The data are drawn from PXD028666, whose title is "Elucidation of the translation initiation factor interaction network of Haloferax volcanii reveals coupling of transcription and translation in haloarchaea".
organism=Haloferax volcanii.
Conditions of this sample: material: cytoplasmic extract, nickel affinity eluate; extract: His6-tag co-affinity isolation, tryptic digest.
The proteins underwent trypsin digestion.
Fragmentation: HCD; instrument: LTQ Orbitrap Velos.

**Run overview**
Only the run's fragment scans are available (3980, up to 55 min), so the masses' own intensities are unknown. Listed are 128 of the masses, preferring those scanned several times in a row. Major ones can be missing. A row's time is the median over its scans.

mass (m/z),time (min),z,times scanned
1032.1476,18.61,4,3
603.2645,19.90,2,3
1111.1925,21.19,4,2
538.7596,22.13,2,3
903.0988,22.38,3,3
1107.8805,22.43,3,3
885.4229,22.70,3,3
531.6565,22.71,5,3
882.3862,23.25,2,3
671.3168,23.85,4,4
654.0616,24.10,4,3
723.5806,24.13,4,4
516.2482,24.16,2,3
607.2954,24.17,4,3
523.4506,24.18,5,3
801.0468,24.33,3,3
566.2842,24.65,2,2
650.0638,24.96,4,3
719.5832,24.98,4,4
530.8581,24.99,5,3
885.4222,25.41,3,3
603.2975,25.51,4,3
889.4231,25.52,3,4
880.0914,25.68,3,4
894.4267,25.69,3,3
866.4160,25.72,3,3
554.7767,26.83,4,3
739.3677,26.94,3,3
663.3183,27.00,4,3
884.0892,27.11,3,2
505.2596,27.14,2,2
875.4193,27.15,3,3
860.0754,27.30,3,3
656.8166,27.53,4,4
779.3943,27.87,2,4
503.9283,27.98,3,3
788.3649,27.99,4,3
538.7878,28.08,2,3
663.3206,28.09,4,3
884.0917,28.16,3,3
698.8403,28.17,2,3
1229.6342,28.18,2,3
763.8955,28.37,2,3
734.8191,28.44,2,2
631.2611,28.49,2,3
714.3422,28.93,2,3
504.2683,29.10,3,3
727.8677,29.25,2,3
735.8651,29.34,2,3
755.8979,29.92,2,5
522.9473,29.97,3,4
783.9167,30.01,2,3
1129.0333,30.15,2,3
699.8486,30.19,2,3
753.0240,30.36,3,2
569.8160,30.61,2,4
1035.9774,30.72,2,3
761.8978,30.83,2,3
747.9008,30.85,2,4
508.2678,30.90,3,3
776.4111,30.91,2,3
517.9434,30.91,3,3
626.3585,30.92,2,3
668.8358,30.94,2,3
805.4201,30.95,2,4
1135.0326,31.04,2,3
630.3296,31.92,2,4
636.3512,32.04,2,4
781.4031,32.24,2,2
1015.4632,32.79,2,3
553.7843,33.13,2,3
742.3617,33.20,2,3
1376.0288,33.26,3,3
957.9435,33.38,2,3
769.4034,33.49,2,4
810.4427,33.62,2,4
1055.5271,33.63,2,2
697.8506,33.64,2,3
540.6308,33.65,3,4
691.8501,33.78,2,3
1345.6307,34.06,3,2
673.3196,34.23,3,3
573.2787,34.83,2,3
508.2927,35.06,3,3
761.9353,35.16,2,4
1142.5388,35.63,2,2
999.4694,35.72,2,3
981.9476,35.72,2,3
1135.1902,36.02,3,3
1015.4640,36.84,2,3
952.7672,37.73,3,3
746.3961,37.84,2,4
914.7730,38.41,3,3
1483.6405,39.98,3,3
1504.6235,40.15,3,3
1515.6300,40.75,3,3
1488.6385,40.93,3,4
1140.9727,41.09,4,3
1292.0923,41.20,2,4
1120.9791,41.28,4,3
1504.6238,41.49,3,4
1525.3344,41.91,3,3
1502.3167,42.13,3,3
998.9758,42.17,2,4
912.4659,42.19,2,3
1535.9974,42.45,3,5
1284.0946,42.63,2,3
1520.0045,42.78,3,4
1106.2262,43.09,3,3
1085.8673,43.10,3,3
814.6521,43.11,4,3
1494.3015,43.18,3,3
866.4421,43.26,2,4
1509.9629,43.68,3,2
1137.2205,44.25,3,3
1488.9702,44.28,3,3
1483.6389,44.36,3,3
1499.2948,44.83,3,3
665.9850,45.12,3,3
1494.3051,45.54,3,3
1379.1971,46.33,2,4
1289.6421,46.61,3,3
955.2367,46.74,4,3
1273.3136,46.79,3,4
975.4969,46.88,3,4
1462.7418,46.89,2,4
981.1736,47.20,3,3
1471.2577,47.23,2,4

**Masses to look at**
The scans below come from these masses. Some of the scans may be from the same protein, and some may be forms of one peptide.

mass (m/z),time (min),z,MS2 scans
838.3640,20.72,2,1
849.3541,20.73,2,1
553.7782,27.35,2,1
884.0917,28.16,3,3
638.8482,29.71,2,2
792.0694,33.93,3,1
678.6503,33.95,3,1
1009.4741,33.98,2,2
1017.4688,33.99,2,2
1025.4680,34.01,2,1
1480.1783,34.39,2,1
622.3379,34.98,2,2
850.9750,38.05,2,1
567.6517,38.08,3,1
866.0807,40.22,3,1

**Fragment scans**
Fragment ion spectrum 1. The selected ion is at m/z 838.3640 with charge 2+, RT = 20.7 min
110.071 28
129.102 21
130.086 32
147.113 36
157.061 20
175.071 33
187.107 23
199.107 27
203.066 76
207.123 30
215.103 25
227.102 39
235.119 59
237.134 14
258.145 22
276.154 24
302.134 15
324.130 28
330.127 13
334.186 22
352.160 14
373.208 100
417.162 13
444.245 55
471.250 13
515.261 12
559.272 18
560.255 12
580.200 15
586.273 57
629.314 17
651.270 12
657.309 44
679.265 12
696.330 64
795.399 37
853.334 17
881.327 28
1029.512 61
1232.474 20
Explained peaks: [(147.11, "y1"), (276.15, "y2"), (373.21, "y3"), (444.25, "y4"), (559.27, "y5"), (696.33, "y6"), (795.40, "y7"), (1029.51, "y9"), (515.26, "y9²⁺"), (203.07, "b2"), (302.13, "b3"), (417.16, "b4"), (881.33, "b8"), (1232.47, "b11"), (129.10, "y1-H2O"), (130.09, "y1-NH3"), (258.15, "y2-H2O"), (175.07, "a2"), (853.33, "a8"), (187.11, "int. DV-CO"), (199.11, "int. PE-CO"), (207.12, "int. PH-CO"), (215.10, "int. DV"), (227.10, "int. PE"), (235.12, "int. PH"), (237.13, "int. HV"), (324.13, "int. HDA"), (330.13, "int. DVD"), (334.19, "int. PHV"), (352.16, "int. VHD"), (586.27, "int. PHVHD"), (657.31, "int. PHVHDA"), (110.07, "immonium H")]
Suggested sequence: SDVDDDPHVHDAPEK
ID confidence: 0.99

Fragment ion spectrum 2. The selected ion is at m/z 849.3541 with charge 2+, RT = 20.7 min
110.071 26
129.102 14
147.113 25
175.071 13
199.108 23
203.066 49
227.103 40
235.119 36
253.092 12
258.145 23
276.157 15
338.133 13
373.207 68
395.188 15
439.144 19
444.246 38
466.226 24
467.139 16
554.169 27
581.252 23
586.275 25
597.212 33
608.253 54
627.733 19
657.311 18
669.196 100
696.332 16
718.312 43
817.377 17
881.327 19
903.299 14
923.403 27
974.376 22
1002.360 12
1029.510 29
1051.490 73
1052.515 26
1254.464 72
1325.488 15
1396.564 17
Compared with scan 1, the neutral mass is about 21.98 Da heavier. Shared peaks include that scan's b2, y1, y2, y3, y4, y6 and y9. Moved by the same mass: scan 1's b4 to 439.14, b8 to 903.30, b11 to 1254.46.
Explained peaks: [(147.11, "y1"), (276.16, "y2"), (373.21, "y3"), (444.25, "y4"), (696.33, "y6"), (1029.51, "y9"), (1396.56, "y12"), (203.07, "b2"), (439.14, "b4"), (554.17, "b5"), (669.20, "b6"), (903.30, "b8"), (1002.36, "b9"), (1254.46, "b11"), (627.73, "b11²⁺"), (1325.49, "b12"), (129.10, "y1-H2O"), (258.15, "y2-H2O"), (175.07, "a2"), (974.38, "a9"), (199.11, "int. PE-CO"), (227.10, "int. PE"), (235.12, "int. PH"), (253.09, "int. HD"), (467.14, "int. DVD(+21.98)D"), (586.28, "int. PHVHD"), (657.31, "int. PHVHDA"), (110.07, "immonium H")]
Suggested sequence: SDVDDDPHVHDAPEK with a sodium ion in place of a proton (+21.982 Da) (unlocalised)
ID confidence: 0.90

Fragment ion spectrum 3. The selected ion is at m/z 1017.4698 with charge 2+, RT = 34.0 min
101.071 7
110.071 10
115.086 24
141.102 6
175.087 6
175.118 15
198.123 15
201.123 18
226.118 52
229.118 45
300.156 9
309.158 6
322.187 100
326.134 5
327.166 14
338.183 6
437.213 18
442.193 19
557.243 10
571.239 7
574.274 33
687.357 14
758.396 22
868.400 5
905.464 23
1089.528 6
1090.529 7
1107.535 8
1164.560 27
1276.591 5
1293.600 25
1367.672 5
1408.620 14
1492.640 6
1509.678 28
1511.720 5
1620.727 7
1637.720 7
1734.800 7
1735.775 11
Explained peaks: [(175.12, "y1"), (322.19, "y2"), (437.21, "y3"), (574.27, "y4"), (687.36, "y5"), (758.40, "y6"), (905.46, "y7"), (1107.54, "y8"), (1164.56, "y9"), (1293.60, "y10"), (1408.62, "y11"), (1509.68, "y12"), (1637.72, "y13"), (1734.80, "y14"), (229.12, "b2"), (300.16, "b3"), (557.24, "y4-NH3"), (1089.53, "y8-H2O"), (1492.64, "y12-NH3"), (201.12, "a2"), (198.12, "int. PQ-CO"), (226.12, "int. PQ"), (309.16, "int. PQT-H2O"), (327.17, "int. PQT"), (442.19, "int. PQTD"), (571.24, "int. PQTDE"), (101.07, "immonium Q"), (110.07, "immonium H"), (1090.53, "y8-H2O isotope")]
Suggested sequence: VEAPQTDEGW(+15.99)FALHDFR
ID confidence: 0.90

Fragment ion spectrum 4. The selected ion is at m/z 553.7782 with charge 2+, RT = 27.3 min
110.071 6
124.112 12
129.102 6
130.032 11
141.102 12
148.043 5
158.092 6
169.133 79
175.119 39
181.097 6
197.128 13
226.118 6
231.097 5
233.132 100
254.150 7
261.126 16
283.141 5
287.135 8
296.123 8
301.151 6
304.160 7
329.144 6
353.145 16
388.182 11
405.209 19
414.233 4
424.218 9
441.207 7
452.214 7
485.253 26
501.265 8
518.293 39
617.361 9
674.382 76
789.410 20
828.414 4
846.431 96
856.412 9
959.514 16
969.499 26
Explained peaks: [(175.12, "y1"), (304.16, "y2"), (405.21, "y3"), (518.29, "y4"), (617.36, "y5"), (674.38, "y6"), (789.41, "y7"), (846.43, "y8"), (959.51, "y9"), (261.13, "b2"), (158.09, "y1-NH3"), (287.14, "y2-NH3"), (388.18, "y3-NH3"), (501.27, "y4-NH3"), (828.41, "y8-H2O"), (197.13, "b2-CH4SO"), (254.15, "b3-CH4SO"), (233.13, "a2"), (231.10, "int. TE"), (329.14, "int. GDGV")]
Suggested sequence: M(+15.99)LGDGVLTER
ID confidence: 0.99

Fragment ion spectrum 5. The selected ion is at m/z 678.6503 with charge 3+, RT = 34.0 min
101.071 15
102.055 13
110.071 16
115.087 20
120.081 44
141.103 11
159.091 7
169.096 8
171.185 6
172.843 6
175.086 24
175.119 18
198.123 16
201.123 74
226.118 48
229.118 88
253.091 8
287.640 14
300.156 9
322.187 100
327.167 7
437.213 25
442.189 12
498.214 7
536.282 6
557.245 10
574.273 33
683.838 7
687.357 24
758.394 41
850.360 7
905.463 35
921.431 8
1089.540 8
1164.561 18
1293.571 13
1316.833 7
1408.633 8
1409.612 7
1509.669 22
The same neutral mass as scan 3, in a different charge state and at about the same time. Recurring here: scan 3's y3, y4, y5, y6, y7, y9, y11 and y12.
Explained peaks: [(175.12, "y1"), (322.19, "y2"), (437.21, "y3"), (574.27, "y4"), (287.64, "y4²⁺"), (687.36, "y5"), (758.39, "y6"), (905.46, "y7"), (1164.56, "y9"), (1408.63, "y11"), (1509.67, "y12"), (229.12, "b2"), (300.16, "b3"), (557.25, "y4-NH3"), (201.12, "a2"), (141.10, "int. AP-CO"), (169.10, "int. AP"), (198.12, "int. PQ-CO"), (226.12, "int. PQ"), (253.09, "int. HD"), (327.17, "int. PQT"), (101.07, "immonium Q"), (102.06, "immonium E"), (110.07, "immonium H"), (120.08, "immonium F"), (159.09, "immonium W")]
Suggested sequence: VEAPQTDEGW(+15.99)FALHDFR
ID confidence: 0.75

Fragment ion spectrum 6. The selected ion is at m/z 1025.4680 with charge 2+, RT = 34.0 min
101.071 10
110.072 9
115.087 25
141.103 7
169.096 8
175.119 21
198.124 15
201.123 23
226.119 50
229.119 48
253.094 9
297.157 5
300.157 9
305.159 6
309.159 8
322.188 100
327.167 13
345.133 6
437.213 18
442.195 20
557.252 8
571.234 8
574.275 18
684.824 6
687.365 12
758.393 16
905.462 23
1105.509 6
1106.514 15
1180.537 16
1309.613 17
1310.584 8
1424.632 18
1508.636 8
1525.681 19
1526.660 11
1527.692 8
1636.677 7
Against scan 3, this peptide measures about 16.00 Da heavier. Recurring here: scan 3's b3, y1, y2, y3, y4, y5, y6 and y7. Shifted by that mass: scan 3's y9 to 1180.54, y10 to 1309.61, y11 to 1424.63, y12 to 1525.68.
Explained peaks: [(175.12, "y1"), (322.19, "y2"), (437.21, "y3"), (574.28, "y4"), (687.37, "y5"), (758.39, "y6"), (905.46, "y7"), (1180.54, "y9"), (1309.61, "y10"), (1424.63, "y11"), (1525.68, "y12"), (229.12, "b2"), (300.16, "b3"), (305.16, "y2-NH3"), (557.25, "y4-NH3"), (1105.51, "y8-H2O"), (1106.51, "y8-NH3"), (1508.64, "y12-NH3"), (1636.68, "y13-NH3"), (201.12, "a2"), (141.10, "int. AP-CO"), (169.10, "int. AP"), (198.12, "int. PQ-CO"), (226.12, "int. PQ"), (253.09, "int. HD"), (297.16, "int. APQ"), (309.16, "int. PQT-H2O"), (327.17, "int. PQT"), (442.20, "int. PQTD"), (571.23, "int. PQTDE"), (101.07, "immonium Q"), (110.07, "immonium H")]
Suggested sequence: VEAPQTDEGW(+31.99)FALHDFR
ID confidence: 0.90

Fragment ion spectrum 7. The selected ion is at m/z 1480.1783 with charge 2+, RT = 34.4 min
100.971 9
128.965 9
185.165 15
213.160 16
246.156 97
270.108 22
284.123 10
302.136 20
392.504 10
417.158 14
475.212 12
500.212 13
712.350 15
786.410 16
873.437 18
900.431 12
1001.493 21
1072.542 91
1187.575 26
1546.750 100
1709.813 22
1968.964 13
Explained peaks: [(246.16, "y2"), (786.41, "y8"), (873.44, "y9"), (1001.49, "y11"), (1072.54, "y12"), (1187.58, "y13"), (1546.75, "y16"), (1709.81, "y17"), (213.16, "b2"), (712.35, "b7-H2O"), (185.17, "a2"), (284.12, "int. TAE-H2O"), (302.14, "int. TAE"), (417.16, "int. DTAE")]
Suggested sequence: IVDTAETFDEEYPYVDAGASGPLGTDAR
ID confidence: 0.90

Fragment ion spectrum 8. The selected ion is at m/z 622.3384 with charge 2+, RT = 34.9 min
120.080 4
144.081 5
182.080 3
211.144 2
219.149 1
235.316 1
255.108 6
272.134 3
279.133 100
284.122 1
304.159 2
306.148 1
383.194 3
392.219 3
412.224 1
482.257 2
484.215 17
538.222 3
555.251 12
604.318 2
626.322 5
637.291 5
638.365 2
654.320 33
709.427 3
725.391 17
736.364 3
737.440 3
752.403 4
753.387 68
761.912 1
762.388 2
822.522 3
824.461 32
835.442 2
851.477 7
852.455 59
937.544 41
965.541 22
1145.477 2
Explained peaks: [(182.08, "y1"), (279.13, "y2"), (392.22, "y3"), (272.13, "b2"), (484.22, "b4"), (555.25, "b5"), (654.32, "b6"), (753.39, "b7"), (852.46, "b8"), (965.54, "b9"), (255.11, "b2-NH3"), (538.22, "b5-NH3"), (637.29, "b6-NH3"), (736.36, "b7-NH3"), (626.32, "a6"), (725.39, "a7"), (824.46, "a8"), (937.54, "a9"), (211.14, "int. LP"), (284.12, "int. PDA"), (383.19, "int. PDAV"), (482.26, "int. PDAVV")]
Suggested sequence: DRPDAVVVLPY
ID confidence: 0.99

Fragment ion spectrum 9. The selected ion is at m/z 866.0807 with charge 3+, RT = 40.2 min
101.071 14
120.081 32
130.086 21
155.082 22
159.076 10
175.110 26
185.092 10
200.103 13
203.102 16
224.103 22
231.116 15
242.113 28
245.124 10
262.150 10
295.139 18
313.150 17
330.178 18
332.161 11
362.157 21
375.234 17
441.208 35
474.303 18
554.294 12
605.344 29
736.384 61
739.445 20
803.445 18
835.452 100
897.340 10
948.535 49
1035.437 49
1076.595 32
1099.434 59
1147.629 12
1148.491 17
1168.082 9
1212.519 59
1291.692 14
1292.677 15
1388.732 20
Explained peaks: nothing assigned
Suggested sequence: no peptide assigned

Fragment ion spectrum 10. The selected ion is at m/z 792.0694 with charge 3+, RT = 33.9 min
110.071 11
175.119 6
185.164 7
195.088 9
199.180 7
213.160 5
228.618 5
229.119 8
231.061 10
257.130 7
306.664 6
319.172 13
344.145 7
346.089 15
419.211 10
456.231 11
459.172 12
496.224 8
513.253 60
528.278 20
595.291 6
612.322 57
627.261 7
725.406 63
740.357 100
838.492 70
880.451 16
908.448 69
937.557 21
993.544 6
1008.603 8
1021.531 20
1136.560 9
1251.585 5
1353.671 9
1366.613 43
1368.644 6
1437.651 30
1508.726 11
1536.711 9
Explained peaks: [(175.12, "y1"), (319.17, "y3"), (456.23, "y4"), (228.62, "y4²⁺"), (513.25, "y5"), (257.13, "y5²⁺"), (612.32, "y6"), (306.66, "y6²⁺"), (725.41, "y7"), (838.49, "y8"), (937.56, "y9"), (1008.60, "y10"), (1353.67, "y13"), (528.28, "b4"), (740.36, "b6"), (419.21, "b7²⁺"), (908.45, "b8"), (1021.53, "b9"), (1136.56, "b10"), (1251.59, "b11"), (1366.61, "b12"), (1437.65, "b13"), (1536.71, "b14"), (496.22, "y5-NH3"), (595.29, "y6-NH3"), (880.45, "a8"), (1508.73, "a14"), (185.16, "int. VL-CO"), (195.09, "int. GH"), (213.16, "int. VL"), (229.12, "int. LD"), (231.06, "int. DD"), (344.15, "int. LDD"), (346.09, "int. DDD"), (459.17, "int. LDDD"), (627.26, "int. PALDDD"), (110.07, "immonium H")]
Suggested sequence: (+42.01)-SLERPDPALDDDAVLLVGHGSR
ID confidence: 0.99

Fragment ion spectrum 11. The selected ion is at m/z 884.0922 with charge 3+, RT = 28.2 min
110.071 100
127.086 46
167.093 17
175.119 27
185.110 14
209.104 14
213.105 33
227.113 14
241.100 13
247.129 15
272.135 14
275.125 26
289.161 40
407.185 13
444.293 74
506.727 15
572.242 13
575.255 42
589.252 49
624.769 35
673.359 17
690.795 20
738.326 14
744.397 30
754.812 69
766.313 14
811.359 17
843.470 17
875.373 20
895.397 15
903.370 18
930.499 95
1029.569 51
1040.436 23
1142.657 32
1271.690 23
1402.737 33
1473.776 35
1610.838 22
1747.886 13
Explained peaks: nothing assigned
Suggested sequence: no confident match

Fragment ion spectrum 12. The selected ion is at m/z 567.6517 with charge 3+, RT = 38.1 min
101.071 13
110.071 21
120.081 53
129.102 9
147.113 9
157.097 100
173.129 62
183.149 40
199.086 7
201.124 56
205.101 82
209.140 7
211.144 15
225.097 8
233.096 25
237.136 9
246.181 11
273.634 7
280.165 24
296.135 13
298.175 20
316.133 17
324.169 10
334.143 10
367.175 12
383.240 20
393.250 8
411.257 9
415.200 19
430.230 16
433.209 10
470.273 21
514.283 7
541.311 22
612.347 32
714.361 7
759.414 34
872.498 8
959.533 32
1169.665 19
Explained peaks: [(147.11, "y1"), (246.18, "y2"), (383.24, "y3"), (470.27, "y4"), (541.31, "y5"), (612.35, "y6"), (759.41, "y7"), (872.50, "y8"), (959.53, "y9"), (1169.67, "y11"), (233.10, "b2"), (334.14, "b3"), (433.21, "b4"), (129.10, "y1-H2O"), (316.13, "b3-H2O"), (415.20, "b4-H2O"), (205.10, "a2"), (173.13, "int. TV-CO"), (183.15, "int. PL-CO"), (201.12, "int. TV"), (209.14, "int. HV-CO"), (211.14, "int. PL"), (225.10, "int. SH"), (237.14, "int. HV"), (280.17, "int. PLS-H2O"), (296.14, "int. ASH"), (298.18, "int. PLS"), (324.17, "int. SHV"), (367.18, "int. AASH"), (411.26, "int. PLSL"), (110.07, "immonium H"), (120.08, "immonium F")]
Suggested sequence: TMTVVPLSLFAASHVK
ID confidence: 0.99

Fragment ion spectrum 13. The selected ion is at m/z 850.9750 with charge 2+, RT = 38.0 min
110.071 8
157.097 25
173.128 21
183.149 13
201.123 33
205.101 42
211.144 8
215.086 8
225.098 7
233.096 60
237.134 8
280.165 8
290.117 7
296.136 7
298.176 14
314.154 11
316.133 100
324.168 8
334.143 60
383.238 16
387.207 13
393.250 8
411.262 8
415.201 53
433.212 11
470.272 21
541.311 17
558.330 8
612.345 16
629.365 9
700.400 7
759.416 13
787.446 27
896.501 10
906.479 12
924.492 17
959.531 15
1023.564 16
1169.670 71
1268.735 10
The same neutral mass as scan 12, in a different charge state and at about the same time. Shared peaks include scan 12's b4, y3, y4, y5, y6, y7, y9 and y11.
Explained peaks: [(383.24, "y3"), (470.27, "y4"), (541.31, "y5"), (612.35, "y6"), (759.42, "y7"), (959.53, "y9"), (1169.67, "y11"), (1268.74, "y12"), (233.10, "b2"), (334.14, "b3"), (433.21, "b4"), (215.09, "b2-H2O"), (316.13, "b3-H2O"), (415.20, "b4-H2O"), (205.10, "a2"), (173.13, "int. TV-CO"), (183.15, "int. PL-CO"), (201.12, "int. TV"), (211.14, "int. PL"), (225.10, "int. SH"), (237.13, "int. HV"), (280.17, "int. PLS-H2O"), (296.14, "int. ASH"), (298.18, "int. PLS"), (324.17, "int. SHV"), (411.26, "int. PLSL"), (558.33, "int. PLSLF"), (629.37, "int. PLSLFA"), (110.07, "immonium H")]
Suggested sequence: TMTVVPLSLFAASHVK
ID confidence: 0.99

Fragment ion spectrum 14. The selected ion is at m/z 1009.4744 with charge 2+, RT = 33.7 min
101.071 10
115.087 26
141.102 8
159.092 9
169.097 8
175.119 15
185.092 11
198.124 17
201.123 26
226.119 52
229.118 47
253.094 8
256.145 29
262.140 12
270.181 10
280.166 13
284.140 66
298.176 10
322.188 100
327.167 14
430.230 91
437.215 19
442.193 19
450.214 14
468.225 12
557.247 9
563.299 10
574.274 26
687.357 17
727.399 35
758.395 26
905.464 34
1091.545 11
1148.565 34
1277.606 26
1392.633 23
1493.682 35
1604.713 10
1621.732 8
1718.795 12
Relative to scan 3, the neutral mass is about 15.99 Da lighter. Recurring here: scan 3's b2, y1, y2, y3, y4, y5, y6 and y7. Moved by the same mass: scan 3's y8 to 1091.55, y9 to 1148.57, y10 to 1277.61, y11 to 1392.63, y12 to 1493.68.
Explained peaks: [(175.12, "y1"), (322.19, "y2"), (437.22, "y3"), (574.27, "y4"), (687.36, "y5"), (758.40, "y6"), (905.46, "y7"), (1091.55, "y8"), (1148.57, "y9"), (1277.61, "y10"), (1392.63, "y11"), (1493.68, "y12"), (1621.73, "y13"), (1718.80, "y14"), (229.12, "b2"), (557.25, "y4-NH3"), (1604.71, "y13-NH3"), (201.12, "a2"), (141.10, "int. AP-CO"), (169.10, "int. AP"), (198.12, "int. PQ-CO"), (226.12, "int. PQ"), (253.09, "int. HD"), (327.17, "int. PQT"), (442.19, "int. PQTD"), (101.07, "immonium Q"), (159.09, "immonium W")]
Suggested sequence: VEAPQTDEGWFALHDFR
ID confidence: 0.99

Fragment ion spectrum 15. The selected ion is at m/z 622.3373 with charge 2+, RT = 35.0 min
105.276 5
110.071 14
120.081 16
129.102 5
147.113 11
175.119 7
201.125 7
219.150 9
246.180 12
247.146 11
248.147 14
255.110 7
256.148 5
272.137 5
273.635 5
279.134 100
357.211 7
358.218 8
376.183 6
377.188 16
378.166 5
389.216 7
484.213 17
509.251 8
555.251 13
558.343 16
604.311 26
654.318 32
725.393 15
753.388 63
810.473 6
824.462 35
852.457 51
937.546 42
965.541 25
Same precursor as scan 8 and at about the same time. Recurring here: scan 8's b2, b4, b5, b6, b7, b8, b9 and y2.
Explained peaks: [(279.13, "y2"), (272.14, "b2"), (484.21, "b4"), (555.25, "b5"), (654.32, "b6"), (753.39, "b7"), (852.46, "b8"), (965.54, "b9"), (255.11, "b2-NH3"), (725.39, "a7"), (824.46, "a8"), (937.55, "a9")]
Suggested sequence: DRPDAVVVLPY
ID confidence: 0.99

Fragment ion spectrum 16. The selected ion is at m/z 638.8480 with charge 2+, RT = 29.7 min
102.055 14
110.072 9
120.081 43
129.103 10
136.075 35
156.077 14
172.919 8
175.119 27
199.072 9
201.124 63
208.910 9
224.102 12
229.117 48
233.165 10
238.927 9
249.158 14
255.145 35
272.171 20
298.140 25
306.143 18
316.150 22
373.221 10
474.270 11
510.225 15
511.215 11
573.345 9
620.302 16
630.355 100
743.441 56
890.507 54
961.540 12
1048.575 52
Explained peaks: [(175.12, "y1"), (272.17, "y2"), (373.22, "y3"), (474.27, "y4"), (630.36, "y6"), (743.44, "y7"), (890.51, "y8"), (961.54, "y9"), (1048.58, "y10"), (229.12, "b2"), (316.15, "b3"), (255.15, "y2-NH3"), (298.14, "b3-H2O"), (201.12, "a2"), (306.14, "int. SAF"), (102.06, "immonium E"), (120.08, "immonium F")]
Suggested sequence: VESAFIGVTTPR
ID confidence: 0.99

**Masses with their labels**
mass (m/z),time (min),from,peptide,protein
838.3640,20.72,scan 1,SDVDDDPHVHDAPEK,NAD(P)H-dependent oxidoreductase subunit E (A0A8T5CJ66)
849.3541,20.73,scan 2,SDVDDDPHVHDAPEK + a sodium ion in place of a proton (+21.982 Da) (site open),NAD(P)H-dependent oxidoreductase subunit E (A0A8T5CJ66)
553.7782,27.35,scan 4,M(+15.99)LGDGVLTER,NAD(P)H-dependent oxidoreductase subunit E (A0A8T5CJ66)
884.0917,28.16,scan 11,no label,-
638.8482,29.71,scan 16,VESAFIGVTTPR,NAD(P)H-dependent oxidoreductase subunit E (A0A8T5CJ66)
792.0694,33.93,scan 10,(+42.01)-SLERPDPALDDDAVLLVGHGSR,NAD(P)H-dependent oxidoreductase subunit E (A0A8T5CJ66)
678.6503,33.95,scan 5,VEAPQTDEGW(+15.99)FALHDFR (uncertain),"Heme-binding protein (A0A8T5CGM3), if the peptide is right"
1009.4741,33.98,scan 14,VEAPQTDEGWFALHDFR,Heme-binding protein (A0A8T5CGM3)
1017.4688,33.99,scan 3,VEAPQTDEGW(+15.99)FALHDFR,Heme-binding protein (A0A8T5CGM3)
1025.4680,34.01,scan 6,VEAPQTDEGW(+31.99)FALHDFR,Heme-binding protein (A0A8T5CGM3)
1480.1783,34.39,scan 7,IVDTAETFDEEYPYVDAGASGPLGTDAR,NAD(P)H-dependent oxidoreductase subunit E (A0A8T5CJ66)
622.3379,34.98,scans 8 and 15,DRPDAVVVLPY,NAD(P)H-dependent oxidoreductase subunit E (A0A8T5CJ66)
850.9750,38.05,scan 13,TMTVVPLSLFAASHVK,NAD(P)H-dependent oxidoreductase subunit E (A0A8T5CJ66)
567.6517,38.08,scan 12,TMTVVPLSLFAASHVK,NAD(P)H-dependent oxidoreductase subunit E (A0A8T5CJ66)
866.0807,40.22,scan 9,no label,-

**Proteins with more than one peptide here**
- Scans 1, 2, 4, 7, 8, 10, 12, 13, 15 and 16: 7 peptides of NAD(P)H-dependent oxidoreductase subunit E (JK351_03005, A0A8T5CJ66). These scans cover residues 2-23, 71-86, 175-186, 197-245 and 302-316 of its 406 residues.